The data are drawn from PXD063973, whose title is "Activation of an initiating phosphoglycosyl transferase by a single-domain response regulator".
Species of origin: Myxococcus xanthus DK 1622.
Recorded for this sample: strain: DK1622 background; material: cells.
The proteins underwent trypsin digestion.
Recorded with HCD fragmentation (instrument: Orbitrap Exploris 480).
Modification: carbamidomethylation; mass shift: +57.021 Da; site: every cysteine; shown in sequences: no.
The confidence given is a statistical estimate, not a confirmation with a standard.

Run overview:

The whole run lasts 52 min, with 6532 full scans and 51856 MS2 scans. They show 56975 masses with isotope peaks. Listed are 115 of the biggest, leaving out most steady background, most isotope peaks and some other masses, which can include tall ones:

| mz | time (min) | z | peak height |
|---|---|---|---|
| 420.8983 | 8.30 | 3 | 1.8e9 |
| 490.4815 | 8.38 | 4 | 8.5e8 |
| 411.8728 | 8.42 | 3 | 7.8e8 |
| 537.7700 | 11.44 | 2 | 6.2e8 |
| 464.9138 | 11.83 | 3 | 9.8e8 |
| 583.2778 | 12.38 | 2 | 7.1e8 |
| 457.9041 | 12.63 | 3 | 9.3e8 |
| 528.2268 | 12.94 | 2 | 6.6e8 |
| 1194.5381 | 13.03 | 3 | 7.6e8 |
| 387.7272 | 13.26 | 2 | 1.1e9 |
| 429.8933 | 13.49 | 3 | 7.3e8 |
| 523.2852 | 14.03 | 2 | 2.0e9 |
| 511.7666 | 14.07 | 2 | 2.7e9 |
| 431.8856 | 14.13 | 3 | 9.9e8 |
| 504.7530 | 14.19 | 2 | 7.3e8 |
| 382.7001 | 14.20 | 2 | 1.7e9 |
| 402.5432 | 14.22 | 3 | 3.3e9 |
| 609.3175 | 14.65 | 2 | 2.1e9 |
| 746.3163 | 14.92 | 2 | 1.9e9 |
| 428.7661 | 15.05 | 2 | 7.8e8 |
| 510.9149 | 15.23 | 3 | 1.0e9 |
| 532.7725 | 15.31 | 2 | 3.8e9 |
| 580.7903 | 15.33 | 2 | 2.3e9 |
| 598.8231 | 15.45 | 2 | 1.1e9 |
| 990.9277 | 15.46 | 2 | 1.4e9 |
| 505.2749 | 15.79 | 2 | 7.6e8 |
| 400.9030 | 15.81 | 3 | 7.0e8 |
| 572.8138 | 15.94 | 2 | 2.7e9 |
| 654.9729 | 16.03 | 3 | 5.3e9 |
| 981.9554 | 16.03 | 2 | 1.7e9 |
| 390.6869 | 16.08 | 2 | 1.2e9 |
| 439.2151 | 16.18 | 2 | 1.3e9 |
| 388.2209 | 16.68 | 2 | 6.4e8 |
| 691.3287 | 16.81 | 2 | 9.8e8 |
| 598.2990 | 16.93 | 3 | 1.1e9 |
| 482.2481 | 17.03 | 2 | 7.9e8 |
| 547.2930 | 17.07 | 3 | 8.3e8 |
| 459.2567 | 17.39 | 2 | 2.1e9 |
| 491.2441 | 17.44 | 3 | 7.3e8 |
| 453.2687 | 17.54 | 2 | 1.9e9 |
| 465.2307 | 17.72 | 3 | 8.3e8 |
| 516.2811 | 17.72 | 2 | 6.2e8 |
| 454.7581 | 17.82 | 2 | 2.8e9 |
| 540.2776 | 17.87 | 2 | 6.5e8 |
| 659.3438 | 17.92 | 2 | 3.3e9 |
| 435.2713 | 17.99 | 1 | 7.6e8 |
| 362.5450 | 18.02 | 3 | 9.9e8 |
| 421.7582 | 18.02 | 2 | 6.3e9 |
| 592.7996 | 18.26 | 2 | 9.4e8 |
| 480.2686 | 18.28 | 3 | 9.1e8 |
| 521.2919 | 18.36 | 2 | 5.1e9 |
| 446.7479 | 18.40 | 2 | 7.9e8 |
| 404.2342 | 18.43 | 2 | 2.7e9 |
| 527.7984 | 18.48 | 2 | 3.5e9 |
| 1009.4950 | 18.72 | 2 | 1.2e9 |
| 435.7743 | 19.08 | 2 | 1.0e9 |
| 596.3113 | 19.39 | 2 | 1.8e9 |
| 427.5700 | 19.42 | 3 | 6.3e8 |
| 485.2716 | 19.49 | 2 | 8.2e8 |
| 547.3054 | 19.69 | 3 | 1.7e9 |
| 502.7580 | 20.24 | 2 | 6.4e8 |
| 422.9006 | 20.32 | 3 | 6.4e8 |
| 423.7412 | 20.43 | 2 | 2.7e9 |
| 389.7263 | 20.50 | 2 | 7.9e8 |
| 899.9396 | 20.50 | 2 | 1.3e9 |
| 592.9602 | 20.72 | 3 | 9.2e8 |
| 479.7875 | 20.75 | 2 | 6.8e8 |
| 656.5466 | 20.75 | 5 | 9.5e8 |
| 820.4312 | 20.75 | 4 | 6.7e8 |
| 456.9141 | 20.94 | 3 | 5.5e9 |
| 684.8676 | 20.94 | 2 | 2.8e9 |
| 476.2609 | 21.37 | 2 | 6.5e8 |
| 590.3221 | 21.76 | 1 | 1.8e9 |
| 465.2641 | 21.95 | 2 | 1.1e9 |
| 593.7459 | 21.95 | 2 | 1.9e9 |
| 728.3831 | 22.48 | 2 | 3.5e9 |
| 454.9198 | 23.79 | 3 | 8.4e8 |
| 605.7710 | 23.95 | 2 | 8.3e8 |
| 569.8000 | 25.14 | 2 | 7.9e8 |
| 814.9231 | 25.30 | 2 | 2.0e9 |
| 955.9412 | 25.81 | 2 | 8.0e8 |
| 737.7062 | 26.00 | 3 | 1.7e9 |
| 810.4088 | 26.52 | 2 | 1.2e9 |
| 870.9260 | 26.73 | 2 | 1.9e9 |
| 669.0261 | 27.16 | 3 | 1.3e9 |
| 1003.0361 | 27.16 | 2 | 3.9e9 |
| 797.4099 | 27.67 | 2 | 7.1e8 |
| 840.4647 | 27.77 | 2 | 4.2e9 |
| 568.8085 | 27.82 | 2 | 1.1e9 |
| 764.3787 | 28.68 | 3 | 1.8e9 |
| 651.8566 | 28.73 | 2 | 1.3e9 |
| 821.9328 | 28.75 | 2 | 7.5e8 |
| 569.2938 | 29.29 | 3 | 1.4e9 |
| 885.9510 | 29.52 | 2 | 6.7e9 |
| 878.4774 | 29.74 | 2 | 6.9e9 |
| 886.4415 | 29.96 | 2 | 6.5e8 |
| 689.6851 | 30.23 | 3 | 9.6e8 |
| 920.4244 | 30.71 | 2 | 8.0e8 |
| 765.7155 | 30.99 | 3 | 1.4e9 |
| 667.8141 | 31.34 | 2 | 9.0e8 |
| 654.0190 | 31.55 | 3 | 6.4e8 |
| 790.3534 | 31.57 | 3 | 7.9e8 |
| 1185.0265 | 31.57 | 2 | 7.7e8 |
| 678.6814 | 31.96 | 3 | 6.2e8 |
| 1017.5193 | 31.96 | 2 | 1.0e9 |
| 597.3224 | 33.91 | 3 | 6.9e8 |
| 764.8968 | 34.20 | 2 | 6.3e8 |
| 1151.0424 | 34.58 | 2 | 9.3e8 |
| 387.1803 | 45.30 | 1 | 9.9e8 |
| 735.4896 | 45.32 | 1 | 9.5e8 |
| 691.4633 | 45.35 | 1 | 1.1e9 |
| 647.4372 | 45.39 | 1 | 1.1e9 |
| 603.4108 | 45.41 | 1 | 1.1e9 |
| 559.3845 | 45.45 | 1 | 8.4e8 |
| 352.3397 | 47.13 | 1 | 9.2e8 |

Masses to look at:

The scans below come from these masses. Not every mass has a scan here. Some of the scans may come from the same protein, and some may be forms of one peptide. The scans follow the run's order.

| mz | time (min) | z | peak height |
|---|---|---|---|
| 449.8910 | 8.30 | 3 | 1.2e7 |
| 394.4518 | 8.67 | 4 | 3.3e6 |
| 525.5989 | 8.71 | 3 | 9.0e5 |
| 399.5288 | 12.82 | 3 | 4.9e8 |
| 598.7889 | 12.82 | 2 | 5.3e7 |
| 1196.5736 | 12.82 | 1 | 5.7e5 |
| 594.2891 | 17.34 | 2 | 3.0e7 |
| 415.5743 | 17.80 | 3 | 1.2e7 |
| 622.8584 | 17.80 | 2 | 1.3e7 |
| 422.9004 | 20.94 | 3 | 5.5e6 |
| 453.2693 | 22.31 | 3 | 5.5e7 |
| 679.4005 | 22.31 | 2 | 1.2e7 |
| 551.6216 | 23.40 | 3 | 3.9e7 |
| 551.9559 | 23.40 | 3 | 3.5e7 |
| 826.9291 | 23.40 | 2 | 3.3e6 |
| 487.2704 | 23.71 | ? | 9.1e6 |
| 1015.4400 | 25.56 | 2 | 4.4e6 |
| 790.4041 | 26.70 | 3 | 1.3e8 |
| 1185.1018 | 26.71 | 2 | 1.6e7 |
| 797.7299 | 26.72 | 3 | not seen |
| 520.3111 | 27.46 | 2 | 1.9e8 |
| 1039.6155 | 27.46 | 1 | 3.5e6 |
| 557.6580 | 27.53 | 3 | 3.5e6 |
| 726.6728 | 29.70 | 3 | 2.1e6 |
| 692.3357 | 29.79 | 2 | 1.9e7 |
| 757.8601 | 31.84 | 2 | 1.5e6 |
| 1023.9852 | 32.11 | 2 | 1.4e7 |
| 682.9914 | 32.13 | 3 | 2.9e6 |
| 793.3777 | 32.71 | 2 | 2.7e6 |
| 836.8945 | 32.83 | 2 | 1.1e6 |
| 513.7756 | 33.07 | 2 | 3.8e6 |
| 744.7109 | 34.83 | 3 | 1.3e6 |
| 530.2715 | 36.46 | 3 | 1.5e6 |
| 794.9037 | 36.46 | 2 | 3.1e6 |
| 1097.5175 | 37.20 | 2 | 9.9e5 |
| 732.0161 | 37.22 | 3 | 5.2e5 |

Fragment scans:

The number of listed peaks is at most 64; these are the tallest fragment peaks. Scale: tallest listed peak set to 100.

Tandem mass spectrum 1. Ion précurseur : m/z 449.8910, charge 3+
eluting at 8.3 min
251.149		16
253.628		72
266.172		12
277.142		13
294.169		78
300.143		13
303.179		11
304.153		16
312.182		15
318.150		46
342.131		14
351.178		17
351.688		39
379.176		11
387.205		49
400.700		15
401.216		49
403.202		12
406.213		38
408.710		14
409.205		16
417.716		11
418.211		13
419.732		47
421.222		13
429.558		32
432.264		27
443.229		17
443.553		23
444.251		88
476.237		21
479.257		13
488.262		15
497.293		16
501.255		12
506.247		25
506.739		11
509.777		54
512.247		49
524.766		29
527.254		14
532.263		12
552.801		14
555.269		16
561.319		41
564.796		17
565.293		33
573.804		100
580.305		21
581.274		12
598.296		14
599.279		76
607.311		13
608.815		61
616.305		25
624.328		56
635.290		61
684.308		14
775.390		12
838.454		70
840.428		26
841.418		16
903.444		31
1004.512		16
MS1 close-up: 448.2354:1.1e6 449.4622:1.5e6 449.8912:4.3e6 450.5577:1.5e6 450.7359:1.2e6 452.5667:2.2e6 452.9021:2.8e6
Sequence: MGPSHPATHGTVR
Confidence: 85%
Protein: NADH-quinone oxidoreductase subunit D (nuoD, Q1D8S7)
Fragment assignments:
y8: 838.454
y12(2+): 608.815
y11(3+): 387.205
y8(2+): 419.732
y12(3+): 406.213
y11(2+): 580.305
y9(2+): 488.262
y9-H2O(2+): 479.257

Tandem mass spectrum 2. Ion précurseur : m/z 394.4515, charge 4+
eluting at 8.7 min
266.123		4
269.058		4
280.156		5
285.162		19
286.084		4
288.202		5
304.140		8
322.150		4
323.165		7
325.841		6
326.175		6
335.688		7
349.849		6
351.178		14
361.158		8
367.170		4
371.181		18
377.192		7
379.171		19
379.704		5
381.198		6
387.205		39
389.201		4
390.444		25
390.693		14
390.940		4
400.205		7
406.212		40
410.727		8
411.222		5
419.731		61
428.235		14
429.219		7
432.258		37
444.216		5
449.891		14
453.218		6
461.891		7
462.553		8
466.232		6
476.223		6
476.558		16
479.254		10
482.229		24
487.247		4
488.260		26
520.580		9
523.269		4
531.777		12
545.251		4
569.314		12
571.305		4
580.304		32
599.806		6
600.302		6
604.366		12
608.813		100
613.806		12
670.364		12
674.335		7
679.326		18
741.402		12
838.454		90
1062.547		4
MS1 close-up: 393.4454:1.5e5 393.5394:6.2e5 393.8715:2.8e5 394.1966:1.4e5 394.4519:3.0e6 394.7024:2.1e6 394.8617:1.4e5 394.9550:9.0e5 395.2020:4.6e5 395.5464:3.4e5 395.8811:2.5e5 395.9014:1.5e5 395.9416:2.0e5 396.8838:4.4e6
Compared with scan 1, this peptide measures about 227.13 Da heavier. Shared peaks include scan 1's y8, y8(2+), y9(2+), y11(2+), y11(3+), y12(2+) and y12(3+).
Sequence: INMGPSHPATHGTVR
Confidence: 99%
Protein: NADH-quinone oxidoreductase subunit D (nuoD, Q1D8S7)
Fragment assignments:
y12(2+): 608.813
y8: 838.454
y8(2+): 419.731
y12(3+): 406.212
y11(3+): 387.205
y4: 432.258
y11(2+): 580.304
y9(2+): 488.260
internal GPSH: 379.171
y5(2+): 285.162
y13(3+): 449.891
y5: 569.314
y6: 670.364
y10(2+): 531.777
y7: 741.402
y9-H2O(2+): 479.254
internal PSH-H2O: 304.140
y8-H2O(2+): 410.727
y13(2+): 674.335
y6(2+): 335.688
y12-NH3(2+): 600.302
y9(3+) isotope: 326.175
y9(3+): 325.841
y12-H2O(2+): 599.806
b9(2+): 453.218
y8(3+): 280.156
b9-H2O(2+): 444.216
y8-NH3(2+): 411.222
internal PSH: 322.150
y10: 1062.547
internal ATHG: 367.170

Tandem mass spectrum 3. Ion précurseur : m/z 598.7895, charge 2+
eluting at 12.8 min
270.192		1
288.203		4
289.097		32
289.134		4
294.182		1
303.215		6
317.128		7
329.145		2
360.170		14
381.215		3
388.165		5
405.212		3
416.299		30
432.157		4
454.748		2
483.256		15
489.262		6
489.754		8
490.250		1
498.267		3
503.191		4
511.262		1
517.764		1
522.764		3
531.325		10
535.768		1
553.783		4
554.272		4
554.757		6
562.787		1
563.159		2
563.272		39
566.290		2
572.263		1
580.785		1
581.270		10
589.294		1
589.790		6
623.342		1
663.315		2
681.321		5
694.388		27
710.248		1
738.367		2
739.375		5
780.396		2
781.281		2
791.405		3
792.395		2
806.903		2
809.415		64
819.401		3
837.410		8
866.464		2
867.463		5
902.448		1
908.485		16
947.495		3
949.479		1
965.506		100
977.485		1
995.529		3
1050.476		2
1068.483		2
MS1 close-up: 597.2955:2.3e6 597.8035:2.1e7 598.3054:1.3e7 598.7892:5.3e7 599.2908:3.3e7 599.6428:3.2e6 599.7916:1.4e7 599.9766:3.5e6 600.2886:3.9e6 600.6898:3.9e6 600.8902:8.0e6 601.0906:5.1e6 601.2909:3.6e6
Sequence: ACGVDYDIRK
Confidence: 99%
Protein: NADH-quinone oxidoreductase subunit D (nuoD, Q1D8S7)
Fragment assignments:
y8: 965.506
y6: 809.415
y9(2+): 563.272
b3: 289.097
y3: 416.299
y5: 694.388
y7: 908.485
y8(2+): 483.256
a4: 360.170
y4: 531.325
internal CGV: 317.128
y9-NH3(2+): 554.757
y2: 303.215
precursor-H2O(2+): 589.790
b4: 388.165
y9-H2O(2+): 554.272
b5: 503.191
internal CGVD: 432.157
y8-H2O: 947.495
y6(2+): 405.212
y6-H2O: 791.405
y6-NH3: 792.395
b9: 1050.476
y7(2+): 454.748
b7: 781.281
internal IR: 270.192
Probable second peptide in the scan: AEQKDLESFK, 2+, precursor 597.80. Ions: y2 294.182, b3 329.145, y3 381.215, y5 623.342, y6 738.367, y7 866.464

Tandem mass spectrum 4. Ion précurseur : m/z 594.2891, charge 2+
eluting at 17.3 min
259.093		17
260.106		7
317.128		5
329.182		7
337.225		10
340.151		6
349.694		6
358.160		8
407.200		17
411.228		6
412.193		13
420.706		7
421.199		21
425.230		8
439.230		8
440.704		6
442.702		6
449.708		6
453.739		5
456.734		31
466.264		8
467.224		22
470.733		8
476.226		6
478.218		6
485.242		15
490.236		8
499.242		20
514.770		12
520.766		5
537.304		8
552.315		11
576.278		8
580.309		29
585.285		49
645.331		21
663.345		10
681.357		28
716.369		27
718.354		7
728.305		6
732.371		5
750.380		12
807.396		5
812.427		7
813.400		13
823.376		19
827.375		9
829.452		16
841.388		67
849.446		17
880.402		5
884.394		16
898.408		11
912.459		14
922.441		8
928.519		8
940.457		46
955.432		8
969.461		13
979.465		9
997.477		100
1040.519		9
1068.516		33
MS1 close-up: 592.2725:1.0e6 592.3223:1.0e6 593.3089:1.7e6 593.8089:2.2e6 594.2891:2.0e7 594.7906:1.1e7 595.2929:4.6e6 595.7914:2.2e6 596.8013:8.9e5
Sequence: LTDHLTCVGAT
Confidence: 99%
Protein: NADH-quinone oxidoreductase subunit D (nuoD, Q1D8S7)
Fragment assignments:
b9: 997.477
b7: 841.388
precursor-H2O(2+): 585.285
b8: 940.457
b10: 1068.516
b5: 580.309
b6: 681.357
b4: 467.224
b7(2+): 421.199
b9(2+): 499.242
b7-H2O: 823.376
a8: 912.459
b7-H2O(2+): 412.193
a5: 552.315
b6-H2O: 663.345
a10: 1040.519
b9-H2O: 979.465
b8(2+): 470.733
b8-H2O: 922.441
y9-H2O: 955.432
a4: 439.230
b9-H2O(2+): 490.236
y4-H2O: 329.182
internal CV: 260.106
y8-H2O(2+): 420.706
y9-H2O(2+): 478.218
internal CVG: 317.128

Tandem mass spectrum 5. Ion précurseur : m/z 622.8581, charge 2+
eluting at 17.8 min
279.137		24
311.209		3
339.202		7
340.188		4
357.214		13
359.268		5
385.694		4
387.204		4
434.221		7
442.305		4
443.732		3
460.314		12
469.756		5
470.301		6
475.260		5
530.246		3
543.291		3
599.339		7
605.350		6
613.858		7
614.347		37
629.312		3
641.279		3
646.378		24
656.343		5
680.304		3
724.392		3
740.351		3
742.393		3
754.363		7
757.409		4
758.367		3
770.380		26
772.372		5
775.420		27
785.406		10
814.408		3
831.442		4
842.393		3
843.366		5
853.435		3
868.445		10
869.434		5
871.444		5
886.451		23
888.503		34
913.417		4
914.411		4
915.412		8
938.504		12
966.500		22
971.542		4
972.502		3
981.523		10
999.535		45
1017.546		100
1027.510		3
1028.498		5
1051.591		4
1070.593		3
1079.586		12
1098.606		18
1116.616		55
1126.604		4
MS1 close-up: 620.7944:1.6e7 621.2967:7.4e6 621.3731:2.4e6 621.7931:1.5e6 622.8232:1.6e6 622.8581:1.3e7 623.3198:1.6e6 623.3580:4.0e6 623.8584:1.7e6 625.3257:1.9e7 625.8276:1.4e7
Sequence: KVELEGETIVK
Confidence: 99%
Protein: NADH-quinone oxidoreductase subunit D (nuoD, Q1D8S7)
Fragment assignments:
y9: 1017.546
y10: 1116.616
b9: 999.535
precursor-NH3(2+): 614.347
y8: 888.503
y7: 775.420
y6: 646.378
b8: 886.451
b10: 1098.606
b3: 357.214
y4: 460.314
b8-H2O: 868.445
b9-H2O: 981.523
b7: 785.406
b5: 599.339
precursor-H2O(2+): 613.858
b3-H2O: 339.202
b4: 470.301
y3: 359.268
b8-NH3: 869.434
b3-NH3: 340.188
y7-H2O: 757.409
a9: 971.542
y4-H2O: 442.305
b8(2+): 443.732

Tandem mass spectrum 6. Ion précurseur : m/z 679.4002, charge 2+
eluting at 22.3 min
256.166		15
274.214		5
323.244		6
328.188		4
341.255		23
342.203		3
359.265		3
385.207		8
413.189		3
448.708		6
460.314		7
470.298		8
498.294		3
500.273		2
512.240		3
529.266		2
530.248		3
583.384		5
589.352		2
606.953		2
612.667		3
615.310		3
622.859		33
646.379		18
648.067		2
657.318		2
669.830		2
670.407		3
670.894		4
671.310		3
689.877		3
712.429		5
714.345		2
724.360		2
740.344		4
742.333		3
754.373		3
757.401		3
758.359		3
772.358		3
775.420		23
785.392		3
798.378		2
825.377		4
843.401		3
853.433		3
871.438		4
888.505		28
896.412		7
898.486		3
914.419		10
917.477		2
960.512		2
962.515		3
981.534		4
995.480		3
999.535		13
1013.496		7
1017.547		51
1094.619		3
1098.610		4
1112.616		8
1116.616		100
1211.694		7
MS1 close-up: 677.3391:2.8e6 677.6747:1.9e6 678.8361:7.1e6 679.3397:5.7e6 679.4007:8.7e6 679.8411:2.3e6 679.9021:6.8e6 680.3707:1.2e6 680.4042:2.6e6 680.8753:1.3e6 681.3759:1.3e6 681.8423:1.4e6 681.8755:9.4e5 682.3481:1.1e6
Relative to scan 5, this peptide measures about 113.08 Da heavier. The peaks in common include scan 5's y3, y4, y6, y7, y8, y9 and y10. Moved by the same mass: that scan's b3 to 470.298 (b4 here), b4 to 583.384 (b5 here), b5 to 712.429 (b6 here), b7 to 898.486 (b8 here), b8 to 999.535 (b9 here).
Sequence: LKVELEGETIVK
Confidence: 99%
Protein: NADH-quinone oxidoreductase subunit D (nuoD, Q1D8S7)
Fragment assignments:
y10: 1116.616
y9: 1017.547
y11(2+): 622.859
y8: 888.505
b3: 341.255
y7: 775.420
y6: 646.379
b9: 999.535
b4: 470.298
b10: 1112.616
y4: 460.314
b11: 1211.694
b3-H2O: 323.244
b5: 583.384
b6: 712.429
b9-H2O: 981.534
precursor-NH3(2+): 670.894
y10-H2O: 1098.610
b8: 898.486
b10-H2O: 1094.619
y3: 359.265
internal VEL: 342.203
b9(2+): 500.273
y5: 589.352

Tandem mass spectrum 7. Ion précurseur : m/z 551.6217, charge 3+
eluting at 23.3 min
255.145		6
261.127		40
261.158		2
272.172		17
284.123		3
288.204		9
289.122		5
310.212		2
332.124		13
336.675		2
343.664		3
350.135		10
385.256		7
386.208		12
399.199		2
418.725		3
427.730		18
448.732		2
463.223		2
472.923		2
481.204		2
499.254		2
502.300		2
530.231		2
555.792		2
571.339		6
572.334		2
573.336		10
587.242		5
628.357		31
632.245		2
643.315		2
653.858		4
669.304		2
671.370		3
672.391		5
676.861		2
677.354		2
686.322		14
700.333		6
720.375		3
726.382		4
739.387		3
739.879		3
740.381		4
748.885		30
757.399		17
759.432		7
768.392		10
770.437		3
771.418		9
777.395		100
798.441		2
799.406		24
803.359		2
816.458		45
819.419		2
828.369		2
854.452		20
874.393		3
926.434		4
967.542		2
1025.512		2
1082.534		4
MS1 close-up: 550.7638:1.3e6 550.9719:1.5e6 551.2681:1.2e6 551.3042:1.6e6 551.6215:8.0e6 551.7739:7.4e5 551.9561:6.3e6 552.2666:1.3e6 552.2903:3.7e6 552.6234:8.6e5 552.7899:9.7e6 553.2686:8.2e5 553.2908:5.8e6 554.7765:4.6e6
Sequence: VGGSNRDLPEGWIPR
Confidence: 99%
Protein: NADH-quinone oxidoreductase subunit D (nuoD, Q1D8S7)
Fragment assignments:
y14(2+): 777.395
y5: 628.357
y13(2+): 748.885
b8: 799.406
y7: 854.452
y7(2+): 427.730
y2: 272.172
y6: 757.399
b7: 686.322
y14-H2O(2+): 768.392
y3: 385.256
y4: 571.339
y2-NH3: 255.145
y6-NH3: 740.381
b7(2+): 343.664
y12(2+): 720.375
b14(2+): 739.879
y7-H2O(2+): 418.725
internal PEG: 284.123
y6-H2O: 739.387
y8: 967.542
b9(2+): 448.732
y11(2+): 676.861

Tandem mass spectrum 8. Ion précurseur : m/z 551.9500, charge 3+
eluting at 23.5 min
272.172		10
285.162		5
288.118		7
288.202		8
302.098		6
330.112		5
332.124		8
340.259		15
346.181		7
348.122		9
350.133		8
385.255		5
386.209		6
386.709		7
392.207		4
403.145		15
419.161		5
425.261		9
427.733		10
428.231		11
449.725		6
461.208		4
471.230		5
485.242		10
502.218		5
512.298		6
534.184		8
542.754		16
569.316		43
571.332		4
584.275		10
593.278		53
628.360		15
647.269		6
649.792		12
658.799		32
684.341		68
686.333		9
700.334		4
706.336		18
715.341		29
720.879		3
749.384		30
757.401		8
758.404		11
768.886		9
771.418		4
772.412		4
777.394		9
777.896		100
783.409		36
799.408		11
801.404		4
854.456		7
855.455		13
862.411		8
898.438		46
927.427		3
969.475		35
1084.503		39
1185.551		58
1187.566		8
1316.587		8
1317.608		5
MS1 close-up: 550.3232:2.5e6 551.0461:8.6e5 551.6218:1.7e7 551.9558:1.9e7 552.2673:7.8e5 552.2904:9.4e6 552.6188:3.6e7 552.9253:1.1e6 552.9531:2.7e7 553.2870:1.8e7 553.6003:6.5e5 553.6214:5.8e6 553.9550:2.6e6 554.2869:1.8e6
Compared with scan 7, the neutral mass is about 0.98 Da heavier. The peaks in common include that scan's y2, y3, y4, y5, y6, y7 and y7(2+). Shifted by that mass, divided by the ion's charge: that scan's y12(2+) to 720.879, y13(2+) to 749.384, y14(2+) to 777.896.
Sequence: VGGSN[Deamidated]RDLPEGWIPR
Confidence: 50%
Protein: NADH-quinone oxidoreductase subunit D (nuoD, Q1D8S7), if the peptide is right
Fragment assignments:
y14(2+): 777.896
y13(2+): 749.384
y5: 628.360
y7(2+) isotope: 428.231
y7(2+): 427.733
y2: 272.172
y14-H2O(2+): 768.886
y6: 757.401
y7: 854.456
y3: 385.255
y4: 571.332
y12(2+): 720.879

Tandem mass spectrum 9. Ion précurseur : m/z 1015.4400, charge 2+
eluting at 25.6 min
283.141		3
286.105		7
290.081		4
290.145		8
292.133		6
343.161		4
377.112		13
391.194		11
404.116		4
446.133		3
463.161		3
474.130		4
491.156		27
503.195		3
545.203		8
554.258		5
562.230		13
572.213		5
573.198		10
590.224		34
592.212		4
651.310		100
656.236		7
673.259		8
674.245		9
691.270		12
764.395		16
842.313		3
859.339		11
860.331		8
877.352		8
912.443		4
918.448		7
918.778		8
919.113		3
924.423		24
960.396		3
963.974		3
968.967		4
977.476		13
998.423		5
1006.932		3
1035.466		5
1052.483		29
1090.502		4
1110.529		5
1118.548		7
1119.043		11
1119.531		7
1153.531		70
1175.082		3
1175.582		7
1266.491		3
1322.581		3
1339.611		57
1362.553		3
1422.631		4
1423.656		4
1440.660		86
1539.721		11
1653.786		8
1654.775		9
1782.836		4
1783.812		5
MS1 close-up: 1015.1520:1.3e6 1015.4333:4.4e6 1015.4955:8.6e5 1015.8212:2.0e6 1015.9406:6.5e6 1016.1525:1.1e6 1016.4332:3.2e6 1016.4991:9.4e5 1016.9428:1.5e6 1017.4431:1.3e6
Sequence: SCENVTWTQCLPYTDR
Confidence: 99%
Protein: NADH-quinone oxidoreductase subunit D (nuoD, Q1D8S7)
Fragment assignments:
y5: 651.310
y11: 1440.660
y9: 1153.531
y10: 1339.611
b5: 590.224
y8: 1052.483
b4: 491.156
y7: 924.423
y6: 764.395
b3: 377.112
a5: 562.230
b6: 691.270
y3: 391.194
b7-H2O: 859.339
y12: 1539.721
b5-NH3: 573.198
b6-NH3: 674.245
b6-H2O: 673.259
y2: 290.145
b7-NH3: 860.331
b7: 877.352
b5-H2O: 572.213
y4: 554.258
y8-NH3: 1035.466
internal ENV: 343.161
internal CE: 290.081
b4-NH3: 474.130
b8-H2O: 960.396
a4: 463.161
precursor-NH3(2+): 1006.932
y10-NH3: 1322.581
internal CENV: 503.195
b10: 1266.491
b11-NH3: 1362.553

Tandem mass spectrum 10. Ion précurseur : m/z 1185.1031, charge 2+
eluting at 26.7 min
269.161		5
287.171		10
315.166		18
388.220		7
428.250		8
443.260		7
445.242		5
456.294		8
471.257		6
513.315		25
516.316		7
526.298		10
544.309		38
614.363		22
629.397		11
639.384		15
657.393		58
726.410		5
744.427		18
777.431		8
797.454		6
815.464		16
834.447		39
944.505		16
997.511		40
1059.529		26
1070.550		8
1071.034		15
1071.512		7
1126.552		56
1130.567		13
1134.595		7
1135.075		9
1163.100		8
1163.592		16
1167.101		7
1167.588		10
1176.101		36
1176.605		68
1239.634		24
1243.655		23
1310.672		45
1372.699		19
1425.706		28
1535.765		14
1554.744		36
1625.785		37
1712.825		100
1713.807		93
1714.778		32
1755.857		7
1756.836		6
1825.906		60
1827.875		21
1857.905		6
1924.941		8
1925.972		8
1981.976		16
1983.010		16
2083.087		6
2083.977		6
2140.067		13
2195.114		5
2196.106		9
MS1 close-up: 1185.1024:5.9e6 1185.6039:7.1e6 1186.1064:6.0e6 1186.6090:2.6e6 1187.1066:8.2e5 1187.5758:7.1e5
Sequence: TKGTGVISAEDAIEYGYTGPALR
Confidence: 99%
Protein: NADH-quinone oxidoreductase subunit D (nuoD, Q1D8S7)
Fragment assignments:
y16: 1712.825
precursor-NH3(2+): 1176.605
y17: 1825.906
b7: 657.393
y10: 1126.552
y12: 1310.672
y9: 997.511
y8: 834.447
b6: 544.309
y15: 1625.785
y14: 1554.744
precursor-H2O(2+): 1176.101
y13: 1425.706
b11: 1059.529
y5: 513.315
y11: 1239.634
b13: 1243.655
y6: 614.363
b14: 1372.699
internal GTGV: 315.166
b8: 744.427
b10: 944.505
y19: 1981.976
b9: 815.464
b7-H2O: 639.384
b15: 1535.765
y21: 2140.067
b12: 1130.567
a7: 629.397
b6-H2O: 526.298
b3: 287.171
b22 isotope: 2196.106
y4: 456.294
y7: 777.431
a6: 516.316
b4: 388.220
b17: 1755.857
y22(2+): 1134.595
b9-H2O: 797.454
b3-H2O: 269.161
b5: 445.242
b8-H2O: 726.410
b22: 2195.114

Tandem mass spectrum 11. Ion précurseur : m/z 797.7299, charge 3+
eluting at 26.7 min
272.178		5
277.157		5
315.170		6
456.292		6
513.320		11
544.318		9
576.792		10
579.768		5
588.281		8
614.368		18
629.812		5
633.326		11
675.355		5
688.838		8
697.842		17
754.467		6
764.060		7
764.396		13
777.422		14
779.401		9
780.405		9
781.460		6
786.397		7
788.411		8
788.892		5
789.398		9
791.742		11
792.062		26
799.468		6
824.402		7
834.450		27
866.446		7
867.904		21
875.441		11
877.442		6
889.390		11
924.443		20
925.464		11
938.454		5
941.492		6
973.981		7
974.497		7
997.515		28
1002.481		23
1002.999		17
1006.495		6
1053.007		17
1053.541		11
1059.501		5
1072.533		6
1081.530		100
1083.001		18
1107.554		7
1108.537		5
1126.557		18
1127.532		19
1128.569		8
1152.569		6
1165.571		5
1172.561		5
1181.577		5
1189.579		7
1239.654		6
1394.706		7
Compared with scan 10, this peptide measures about 21.98 Da heavier. The peaks in common include that scan's y4, y5, y6, y7, y8, y9, y10 and y11. Shifted by that mass: scan 10's b12 to 1152.569.
Sequence: TKGTGVISAEDAIEYGYTGPALR with a sodium ion in place of a proton (+21.982 Da); the site is not settled
Confidence: 90%
Protein: NADH-quinone oxidoreductase subunit D (nuoD, Q1D8S7)
Fragment assignments:
b11: 1081.530
y9: 997.515
y8: 834.450
precursor-NH3(3+): 792.062
y19(2+): 1002.481
y16(2+): 867.904
y17(2+): 924.443
y6: 614.368
y10: 1126.557
y20(2+): 1053.007
b14(2+): 697.842
y7: 777.422
precursor-H2O(3+): 791.742
y5: 513.320
b13(2+): 633.326
b6: 544.318
b14-H2O(2+): 688.838
y18(2+): 973.981
y21-H2O(2+): 1072.533
internal GTGV: 315.170
y11: 1239.654
y4: 456.292
b12: 1152.569
y10-H2O: 1108.537

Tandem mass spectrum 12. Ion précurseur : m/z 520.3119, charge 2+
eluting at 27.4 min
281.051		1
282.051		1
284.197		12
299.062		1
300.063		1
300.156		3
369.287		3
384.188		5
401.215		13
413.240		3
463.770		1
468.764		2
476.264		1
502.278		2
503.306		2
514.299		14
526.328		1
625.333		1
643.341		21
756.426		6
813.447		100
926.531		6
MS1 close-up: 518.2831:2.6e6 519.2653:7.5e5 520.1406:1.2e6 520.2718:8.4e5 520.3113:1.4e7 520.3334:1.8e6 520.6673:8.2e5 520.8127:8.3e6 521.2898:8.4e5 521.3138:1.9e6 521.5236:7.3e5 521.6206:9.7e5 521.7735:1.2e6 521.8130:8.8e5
Sequence: LIGLEIPER
Confidence: 99%
Protein: NADH-quinone oxidoreductase subunit D (nuoD, Q1D8S7)
Fragment assignments:
y7: 813.447
y5: 643.341
y4: 514.299
y3: 401.215
b3: 284.197
y8: 926.531
y6: 756.426
y3-NH3: 384.188
internal IGLE: 413.240
internal GLE: 300.156
b5: 526.328
y5-H2O: 625.333
y8(2+): 463.770

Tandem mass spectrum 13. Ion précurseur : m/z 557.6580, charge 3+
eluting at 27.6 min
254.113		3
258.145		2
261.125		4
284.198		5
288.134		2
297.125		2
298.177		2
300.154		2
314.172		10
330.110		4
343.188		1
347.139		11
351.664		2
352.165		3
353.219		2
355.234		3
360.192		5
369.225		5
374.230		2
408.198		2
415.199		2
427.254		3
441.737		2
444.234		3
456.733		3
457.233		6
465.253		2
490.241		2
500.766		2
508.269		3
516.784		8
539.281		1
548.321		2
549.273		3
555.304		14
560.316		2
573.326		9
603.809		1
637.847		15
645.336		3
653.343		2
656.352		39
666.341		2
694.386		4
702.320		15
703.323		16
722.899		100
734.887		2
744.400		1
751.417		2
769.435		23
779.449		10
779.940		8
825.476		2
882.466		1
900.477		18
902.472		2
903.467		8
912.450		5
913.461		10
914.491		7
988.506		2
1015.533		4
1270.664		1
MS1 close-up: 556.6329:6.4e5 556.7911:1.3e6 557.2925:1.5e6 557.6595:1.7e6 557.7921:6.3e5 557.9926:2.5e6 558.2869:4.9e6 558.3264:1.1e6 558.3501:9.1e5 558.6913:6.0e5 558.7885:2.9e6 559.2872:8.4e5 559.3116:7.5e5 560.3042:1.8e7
Sequence: LIGLEIPERAQYIR
Confidence: 90%
Protein: NADH-quinone oxidoreductase subunit D (nuoD, Q1D8S7)
Fragment assignments:
y12(2+): 722.899
y10(2+): 637.847
y13(2+): 779.449
y9(2+): 573.326
y8(2+): 516.784
b3: 284.198
y8-NH3: 1015.533
y11(2+): 694.386
y8-NH3(2+): 508.269
internal GLE: 300.154

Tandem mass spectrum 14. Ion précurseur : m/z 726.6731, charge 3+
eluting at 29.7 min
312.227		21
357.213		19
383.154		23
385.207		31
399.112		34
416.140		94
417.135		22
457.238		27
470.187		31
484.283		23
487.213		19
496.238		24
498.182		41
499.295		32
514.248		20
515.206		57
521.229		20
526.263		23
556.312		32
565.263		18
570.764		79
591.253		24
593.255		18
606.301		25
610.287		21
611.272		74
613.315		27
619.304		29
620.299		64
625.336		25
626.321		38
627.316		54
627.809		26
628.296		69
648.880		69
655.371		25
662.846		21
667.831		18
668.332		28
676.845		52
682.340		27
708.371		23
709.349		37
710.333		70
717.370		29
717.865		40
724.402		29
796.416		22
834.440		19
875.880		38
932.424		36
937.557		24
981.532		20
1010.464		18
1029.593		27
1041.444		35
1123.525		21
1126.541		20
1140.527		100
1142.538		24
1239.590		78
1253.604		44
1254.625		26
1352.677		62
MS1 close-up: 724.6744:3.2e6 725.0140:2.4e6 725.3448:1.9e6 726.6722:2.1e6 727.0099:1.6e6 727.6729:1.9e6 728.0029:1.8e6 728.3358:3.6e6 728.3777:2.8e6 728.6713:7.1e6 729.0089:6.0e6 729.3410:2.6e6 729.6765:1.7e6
Sequence: GTGVISAEDAIEYGYTGPALR plus a calcium ion in place of two protons (+37.947 Da), site not determined
Confidence: 40%
Protein: NADH-quinone oxidoreductase subunit D (nuoD, Q1D8S7), if the peptide is right
Fragment assignments:
y16(2+): 875.880
y17(2+): 932.424
y10: 1126.541
y8: 834.440
y19(2+): 1010.464

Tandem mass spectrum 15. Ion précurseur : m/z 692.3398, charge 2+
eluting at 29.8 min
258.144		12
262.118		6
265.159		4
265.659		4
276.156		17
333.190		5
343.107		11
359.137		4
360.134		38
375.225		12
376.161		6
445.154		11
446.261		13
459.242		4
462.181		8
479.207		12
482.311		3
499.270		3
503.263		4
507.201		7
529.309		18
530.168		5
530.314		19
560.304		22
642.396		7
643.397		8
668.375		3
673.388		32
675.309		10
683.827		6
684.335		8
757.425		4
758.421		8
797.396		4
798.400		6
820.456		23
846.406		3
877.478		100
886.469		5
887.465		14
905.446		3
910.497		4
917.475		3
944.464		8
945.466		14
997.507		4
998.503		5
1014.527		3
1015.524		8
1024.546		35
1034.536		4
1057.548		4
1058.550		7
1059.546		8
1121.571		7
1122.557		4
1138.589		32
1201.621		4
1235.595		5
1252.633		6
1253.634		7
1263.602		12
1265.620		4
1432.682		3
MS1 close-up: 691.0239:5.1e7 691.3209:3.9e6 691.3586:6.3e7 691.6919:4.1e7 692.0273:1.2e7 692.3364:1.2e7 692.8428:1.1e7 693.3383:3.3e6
Sequence: MNNFGFLNAVEK
Confidence: 99%
Protein: NADH-quinone oxidoreductase subunit D (nuoD, Q1D8S7)
Fragment assignments:
y8: 877.478
b3: 360.134
y9: 1024.546
y10: 1138.589
y6: 673.388
y7: 820.456
y5: 560.304
y2: 276.156
y4: 446.261
y2-H2O: 258.144
a4: 479.207
y3: 375.225
b3-NH3: 343.107
precursor-NH3(2+) isotope: 684.335
b4: 507.201
y10-NH3: 1121.571
y11 isotope: 1253.634
precursor-NH3(2+): 683.827
y11: 1252.633
internal NF: 262.118
internal NNF: 376.161
y11-NH3: 1235.595

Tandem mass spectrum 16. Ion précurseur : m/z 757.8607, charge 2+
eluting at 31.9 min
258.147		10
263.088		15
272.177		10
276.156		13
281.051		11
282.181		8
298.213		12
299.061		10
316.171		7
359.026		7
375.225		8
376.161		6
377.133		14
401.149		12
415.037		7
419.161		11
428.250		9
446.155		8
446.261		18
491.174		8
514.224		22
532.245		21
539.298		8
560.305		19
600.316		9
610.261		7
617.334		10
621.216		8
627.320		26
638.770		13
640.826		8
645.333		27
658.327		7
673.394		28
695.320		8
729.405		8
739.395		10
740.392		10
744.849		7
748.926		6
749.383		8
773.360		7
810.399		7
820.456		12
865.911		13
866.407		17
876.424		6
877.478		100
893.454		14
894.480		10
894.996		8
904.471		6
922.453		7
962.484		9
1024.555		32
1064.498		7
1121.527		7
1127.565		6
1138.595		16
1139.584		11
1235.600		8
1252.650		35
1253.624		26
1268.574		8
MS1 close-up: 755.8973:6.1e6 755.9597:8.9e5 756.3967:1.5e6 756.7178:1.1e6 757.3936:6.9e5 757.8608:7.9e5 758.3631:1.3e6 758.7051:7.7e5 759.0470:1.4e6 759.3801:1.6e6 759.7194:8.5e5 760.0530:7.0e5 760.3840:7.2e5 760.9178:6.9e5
Compared with scan 15, this peptide measures about 131.04 Da heavier. Recurring here: that scan's y4, y5, y6, y7, y8, y9, y10 and y11. Shifted by that mass: scan 15's b3 to 491.174 (b4 here).
Sequence: MMNNFGFLNAVEK
Confidence: 99%
Protein: NADH-quinone oxidoreductase subunit D (nuoD, Q1D8S7)
Fragment assignments:
y8: 877.478
y11: 1252.650
y9: 1024.555
y6: 673.394
y5: 560.305
y4: 446.261
y10: 1138.595
b2: 263.088
b3: 377.133
y2: 276.156
y7: 820.456
y2-H2O: 258.147
y4-H2O: 428.250
y3: 375.225
b5-NH3: 621.216
b4: 491.174
y11-NH3: 1235.600
internal NNF: 376.161

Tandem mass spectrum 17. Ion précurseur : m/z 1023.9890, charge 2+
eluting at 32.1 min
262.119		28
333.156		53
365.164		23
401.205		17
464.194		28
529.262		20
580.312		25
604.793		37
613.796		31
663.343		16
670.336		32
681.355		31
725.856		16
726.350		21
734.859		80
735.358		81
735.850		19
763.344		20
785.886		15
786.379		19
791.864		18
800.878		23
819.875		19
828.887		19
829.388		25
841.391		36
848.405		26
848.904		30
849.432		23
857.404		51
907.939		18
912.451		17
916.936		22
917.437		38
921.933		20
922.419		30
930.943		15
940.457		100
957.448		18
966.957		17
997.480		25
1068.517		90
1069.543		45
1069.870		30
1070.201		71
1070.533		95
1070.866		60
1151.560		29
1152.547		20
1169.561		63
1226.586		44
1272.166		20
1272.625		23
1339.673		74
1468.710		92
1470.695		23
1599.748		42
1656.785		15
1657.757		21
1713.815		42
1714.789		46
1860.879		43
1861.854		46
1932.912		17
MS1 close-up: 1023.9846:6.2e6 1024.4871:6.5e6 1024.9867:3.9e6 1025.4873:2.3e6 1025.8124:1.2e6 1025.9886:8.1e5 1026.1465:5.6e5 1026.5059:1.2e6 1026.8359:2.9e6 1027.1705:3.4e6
Compared with scan 4, the neutral mass is about 859.40 Da heavier. The peaks in common include that scan's b5, b6, b7, b8, b9 and b10.
Sequence: LTDHLTCVGATGLEMGGFAP
Confidence: 99%
Protein: NADH-quinone oxidoreductase subunit D (nuoD, Q1D8S7)
Fragment assignments:
b8: 940.457
b14: 1468.710
b10: 1068.517
b14(2+) isotope: 735.358
b14(2+): 734.859
b13: 1339.673
b11: 1169.561
internal GGFA: 333.156
b17(2+): 857.404
b12: 1226.586
b18: 1860.879
b15: 1599.748
b17: 1713.815
y18(2+) isotope: 917.437
b12-H2O(2+): 604.793
b7: 841.391
b13(2+): 670.336
b6: 681.355
b12(2+): 613.796
b17-H2O(2+) isotope: 848.904
b11-H2O: 1151.560
internal GGF: 262.119
b17-H2O(2+): 848.405
b16(2+) isotope: 829.388
b9: 997.480
b5: 580.312
y18(2+): 916.936
b14-H2O(2+) isotope: 726.350
b18-H2O(2+): 921.933
b16(2+): 828.887
b16-H2O(2+): 819.875
b19-H2O(2+): 957.448
internal TGLE: 401.205
b14-H2O(2+): 725.856
b6-H2O: 663.343
b18(2+): 930.943
b16: 1656.785

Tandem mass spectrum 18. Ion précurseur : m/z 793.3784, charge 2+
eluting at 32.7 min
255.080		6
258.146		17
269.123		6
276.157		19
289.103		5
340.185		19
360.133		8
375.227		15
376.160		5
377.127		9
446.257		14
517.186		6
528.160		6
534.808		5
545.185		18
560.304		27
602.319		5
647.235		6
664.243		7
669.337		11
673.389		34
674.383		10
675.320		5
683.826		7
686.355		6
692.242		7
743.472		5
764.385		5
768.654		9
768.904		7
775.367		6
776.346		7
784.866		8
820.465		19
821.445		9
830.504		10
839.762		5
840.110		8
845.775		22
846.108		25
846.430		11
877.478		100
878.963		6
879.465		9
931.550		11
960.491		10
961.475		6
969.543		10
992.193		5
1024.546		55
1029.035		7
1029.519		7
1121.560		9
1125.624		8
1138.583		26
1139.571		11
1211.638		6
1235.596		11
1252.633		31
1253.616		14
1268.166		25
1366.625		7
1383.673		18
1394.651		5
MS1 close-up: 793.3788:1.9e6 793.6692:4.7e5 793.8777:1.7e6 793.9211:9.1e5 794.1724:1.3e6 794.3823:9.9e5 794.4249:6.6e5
Against scan 16, the neutral mass is about 71.04 Da heavier. Shared peaks include that scan's y4, y5, y6, y7, y8, y9, y10 and y11.
Sequence: AMMNNFGFLNAVEK
Confidence: 99%
Protein: NADH-quinone oxidoreductase subunit D (nuoD, Q1D8S7)
Fragment assignments:
y8: 877.478
y9: 1024.546
y6: 673.389
y11: 1252.633
y5: 560.304
y10: 1138.583
y7: 820.465
y2: 276.157
y12: 1383.673
b5-NH3: 545.185
y2-H2O: 258.146
y3: 375.227
y4: 446.257
y11-NH3: 1235.596
y10-NH3: 1121.560
precursor-NH3(2+): 784.866
internal MNN: 360.133
y12-NH3(2+): 683.826
internal NNF: 376.160

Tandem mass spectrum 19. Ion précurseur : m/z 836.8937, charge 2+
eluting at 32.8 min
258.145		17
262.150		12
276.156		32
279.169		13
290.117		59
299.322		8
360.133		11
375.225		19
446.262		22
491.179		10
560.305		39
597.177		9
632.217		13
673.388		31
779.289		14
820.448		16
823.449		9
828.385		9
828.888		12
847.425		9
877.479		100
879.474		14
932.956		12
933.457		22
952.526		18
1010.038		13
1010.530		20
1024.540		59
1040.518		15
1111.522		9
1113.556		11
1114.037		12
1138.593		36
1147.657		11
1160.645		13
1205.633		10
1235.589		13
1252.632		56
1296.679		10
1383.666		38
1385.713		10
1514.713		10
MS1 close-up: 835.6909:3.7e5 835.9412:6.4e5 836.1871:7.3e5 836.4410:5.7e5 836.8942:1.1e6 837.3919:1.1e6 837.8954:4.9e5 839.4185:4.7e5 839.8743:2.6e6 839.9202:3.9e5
Compared with scan 18, this peptide measures about 87.03 Da heavier. Recurring here: scan 18's y5, y6, y7, y8, y9, y10, y11 and y12.
Sequence: SAMMNNFGFLNAVEK
Confidence: 99%
Protein: NADH-quinone oxidoreductase subunit D (nuoD, Q1D8S7)
Fragment assignments:
y8: 877.479
y9: 1024.540
b3: 290.117
y11: 1252.632
y5: 560.305
y12: 1383.666
y10: 1138.593
y2: 276.156
y6: 673.388
y4: 446.262
y3: 375.225
y2-H2O: 258.145
y7: 820.448
b7-NH3: 779.289
b6-NH3: 632.217
precursor-NH3(2+) isotope: 828.888
internal MNN: 360.133
y13: 1514.713
precursor-NH3(2+): 828.385

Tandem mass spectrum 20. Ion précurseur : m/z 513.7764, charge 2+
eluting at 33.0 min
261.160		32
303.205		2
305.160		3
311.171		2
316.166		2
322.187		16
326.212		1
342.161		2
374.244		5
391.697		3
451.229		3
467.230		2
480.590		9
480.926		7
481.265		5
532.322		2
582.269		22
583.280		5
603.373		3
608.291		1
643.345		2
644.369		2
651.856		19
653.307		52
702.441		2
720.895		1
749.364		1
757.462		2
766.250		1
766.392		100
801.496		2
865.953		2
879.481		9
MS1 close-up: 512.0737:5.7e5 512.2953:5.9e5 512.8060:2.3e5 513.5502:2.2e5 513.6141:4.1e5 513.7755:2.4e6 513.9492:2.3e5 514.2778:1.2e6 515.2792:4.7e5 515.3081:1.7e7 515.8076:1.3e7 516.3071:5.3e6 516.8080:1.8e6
Sequence: FLLAMEFR
Confidence: 99%
Protein: NADH-quinone oxidoreductase subunit D (nuoD, Q1D8S7)
Fragment assignments:
y6: 766.392
y5: 653.307
b2: 261.160
y4: 582.269
y2: 322.187
y7: 879.481
b3: 374.244
y2-NH3: 305.160
y3: 451.229
internal LAM: 316.166
y6-NH3: 749.364

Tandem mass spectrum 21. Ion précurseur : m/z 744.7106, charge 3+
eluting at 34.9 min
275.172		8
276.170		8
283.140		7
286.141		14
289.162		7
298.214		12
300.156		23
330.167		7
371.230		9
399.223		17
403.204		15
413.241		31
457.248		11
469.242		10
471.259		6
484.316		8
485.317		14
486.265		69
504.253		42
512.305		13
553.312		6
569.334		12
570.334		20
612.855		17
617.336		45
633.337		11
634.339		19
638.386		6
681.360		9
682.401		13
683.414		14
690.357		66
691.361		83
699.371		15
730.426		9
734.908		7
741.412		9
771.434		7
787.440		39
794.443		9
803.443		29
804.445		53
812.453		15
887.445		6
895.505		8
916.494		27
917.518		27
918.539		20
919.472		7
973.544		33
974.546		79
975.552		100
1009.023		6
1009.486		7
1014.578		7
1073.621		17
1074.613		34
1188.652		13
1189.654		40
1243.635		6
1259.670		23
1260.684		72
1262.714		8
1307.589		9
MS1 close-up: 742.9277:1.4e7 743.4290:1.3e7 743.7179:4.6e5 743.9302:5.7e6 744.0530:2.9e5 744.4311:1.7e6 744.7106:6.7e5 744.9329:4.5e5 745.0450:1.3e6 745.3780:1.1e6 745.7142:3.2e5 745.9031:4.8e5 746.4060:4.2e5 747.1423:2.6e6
Sequence: TLDQGLALLDEM[Oxidation]EGLLTNNR
Confidence: 99%
Protein: NADH-quinone oxidoreductase subunit D (nuoD, Q1D8S7)
Fragment assignments:
y5: 617.336
y4: 504.253
y7: 787.440
y8: 916.494
b8: 812.453
b7: 699.371
y3: 403.204
b8-H2O: 794.443
y11: 1307.589
y6: 730.426
b7-H2O: 681.360
b3: 330.167
y18(2+): 1009.486
y2: 289.162

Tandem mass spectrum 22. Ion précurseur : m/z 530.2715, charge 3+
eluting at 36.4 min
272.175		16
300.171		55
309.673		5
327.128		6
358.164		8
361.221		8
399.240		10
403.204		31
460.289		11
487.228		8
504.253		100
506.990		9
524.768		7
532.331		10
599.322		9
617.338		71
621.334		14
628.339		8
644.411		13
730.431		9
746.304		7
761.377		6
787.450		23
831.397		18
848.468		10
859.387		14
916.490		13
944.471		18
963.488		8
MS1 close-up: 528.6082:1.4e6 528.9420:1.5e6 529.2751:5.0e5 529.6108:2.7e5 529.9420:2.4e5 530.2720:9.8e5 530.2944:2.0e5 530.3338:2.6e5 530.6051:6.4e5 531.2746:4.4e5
Relative to scan 21, the neutral mass is about 643.32 Da lighter. The peaks in common include scan 21's y3, y4, y5, y6, y7 and y8.
Sequence: ALLDEMEGLLTNNR
Confidence: 90%
Protein: NADH-quinone oxidoreductase subunit D (nuoD, Q1D8S7)
Fragment assignments:
y4: 504.253
y5: 617.338
y5-H2O(2+): 300.171
y3: 403.204
y7: 787.450
a8: 831.397
b8: 859.387
y8: 916.490
y5-H2O: 599.322
y6: 730.431
y4-NH3: 487.228
internal LDE: 358.164

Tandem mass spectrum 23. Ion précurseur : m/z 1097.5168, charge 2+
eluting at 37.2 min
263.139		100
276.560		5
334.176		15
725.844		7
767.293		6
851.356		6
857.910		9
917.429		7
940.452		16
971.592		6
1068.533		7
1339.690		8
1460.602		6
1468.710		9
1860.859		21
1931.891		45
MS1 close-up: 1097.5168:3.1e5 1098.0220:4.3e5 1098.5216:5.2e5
Against scan 17, the neutral mass is about 147.06 Da heavier. Recurring here: that scan's b8, b14 and b18.
Sequence: LTDHLTCVGATGLEMGGFAPF
Confidence: 90%
Protein: NADH-quinone oxidoreductase subunit D (nuoD, Q1D8S7)
Fragment assignments:
y2: 263.139
b19: 1931.891
b18: 1860.859
b8: 940.452
y3: 334.176
b14: 1468.710
b14-H2O(2+): 725.844

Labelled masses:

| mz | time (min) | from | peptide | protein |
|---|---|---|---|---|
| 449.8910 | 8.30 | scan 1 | MGPSHPATHGTVR | nuoD |
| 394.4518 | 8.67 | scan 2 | INMGPSHPATHGTVR | nuoD |
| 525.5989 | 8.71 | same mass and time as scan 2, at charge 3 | INMGPSHPATHGTVR | nuoD |
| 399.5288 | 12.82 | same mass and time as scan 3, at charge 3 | ACGVDYDIRK | nuoD |
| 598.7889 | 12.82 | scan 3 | ACGVDYDIRK | nuoD |
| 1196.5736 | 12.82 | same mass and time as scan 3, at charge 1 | ACGVDYDIRK | nuoD |
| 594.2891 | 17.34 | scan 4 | LTDHLTCVGAT | nuoD |
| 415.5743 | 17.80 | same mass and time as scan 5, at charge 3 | KVELEGETIVK | nuoD |
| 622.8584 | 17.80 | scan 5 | KVELEGETIVK | nuoD |
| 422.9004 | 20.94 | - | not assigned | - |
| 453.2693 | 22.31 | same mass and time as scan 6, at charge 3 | LKVELEGETIVK | nuoD |
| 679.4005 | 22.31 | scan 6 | LKVELEGETIVK | nuoD |
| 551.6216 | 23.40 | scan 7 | VGGSNRDLPEGWIPR | nuoD |
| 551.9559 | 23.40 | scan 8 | VGGSN[Deamidated]RDLPEGWIPR (uncertain) | nuoD, if the peptide is right |
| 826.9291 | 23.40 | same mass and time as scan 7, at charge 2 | VGGSNRDLPEGWIPR | nuoD |
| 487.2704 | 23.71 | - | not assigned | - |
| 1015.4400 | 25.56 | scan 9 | SCENVTWTQCLPYTDR | nuoD |
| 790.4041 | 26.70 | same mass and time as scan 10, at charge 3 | TKGTGVISAEDAIEYGYTGPALR | nuoD |
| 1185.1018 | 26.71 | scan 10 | TKGTGVISAEDAIEYGYTGPALR | nuoD |
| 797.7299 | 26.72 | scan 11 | TKGTGVISAEDAIEYGYTGPALR with a sodium ion in place of a proton (+21.982 Da) (unlocalised) | nuoD |
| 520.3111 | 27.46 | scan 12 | LIGLEIPER | nuoD |
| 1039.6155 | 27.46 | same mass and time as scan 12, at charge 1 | LIGLEIPER | nuoD |
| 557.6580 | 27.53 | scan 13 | LIGLEIPERAQYIR | nuoD |
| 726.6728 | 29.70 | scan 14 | GTGVISAEDAIEYGYTGPALR with a calcium ion in place of two protons (+37.947 Da) (unlocalised) (only a guess) | nuoD, if the peptide is right |
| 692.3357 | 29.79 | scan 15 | MNNFGFLNAVEK | nuoD |
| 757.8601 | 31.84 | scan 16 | MMNNFGFLNAVEK | nuoD |
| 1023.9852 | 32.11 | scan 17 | LTDHLTCVGATGLEMGGFAP | nuoD |
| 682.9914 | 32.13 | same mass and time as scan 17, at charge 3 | LTDHLTCVGATGLEMGGFAP | nuoD |
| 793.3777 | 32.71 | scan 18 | AMMNNFGFLNAVEK | nuoD |
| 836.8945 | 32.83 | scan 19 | SAMMNNFGFLNAVEK | nuoD |
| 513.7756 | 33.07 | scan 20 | FLLAMEFR | nuoD |
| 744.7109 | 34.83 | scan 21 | TLDQGLALLDEM[Oxidation]EGLLTNNR | nuoD |
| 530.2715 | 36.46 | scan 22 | ALLDEMEGLLTNNR | nuoD |
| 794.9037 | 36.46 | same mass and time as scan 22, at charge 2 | ALLDEMEGLLTNNR | nuoD |
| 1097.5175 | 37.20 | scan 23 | LTDHLTCVGATGLEMGGFAPF | nuoD |
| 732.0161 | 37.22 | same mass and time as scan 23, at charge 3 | LTDHLTCVGATGLEMGGFAPF | nuoD |

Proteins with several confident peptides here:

- Scans 1, 2, 3, 4, 5, 6, 7, 9, 10, 11, 12, 13, 15, 16, 17, 18, 19, 20, 21, 22 and 23: 20 peptides of NADH-quinone oxidoreductase subunit D (nuoD, Q1D8S7). These scans cover residues 34-60, 75-90, 95-123, 132-159, 181-195, 199-218 and 224-256 of its 415 residues. Scans 8 and 14 may belong here too.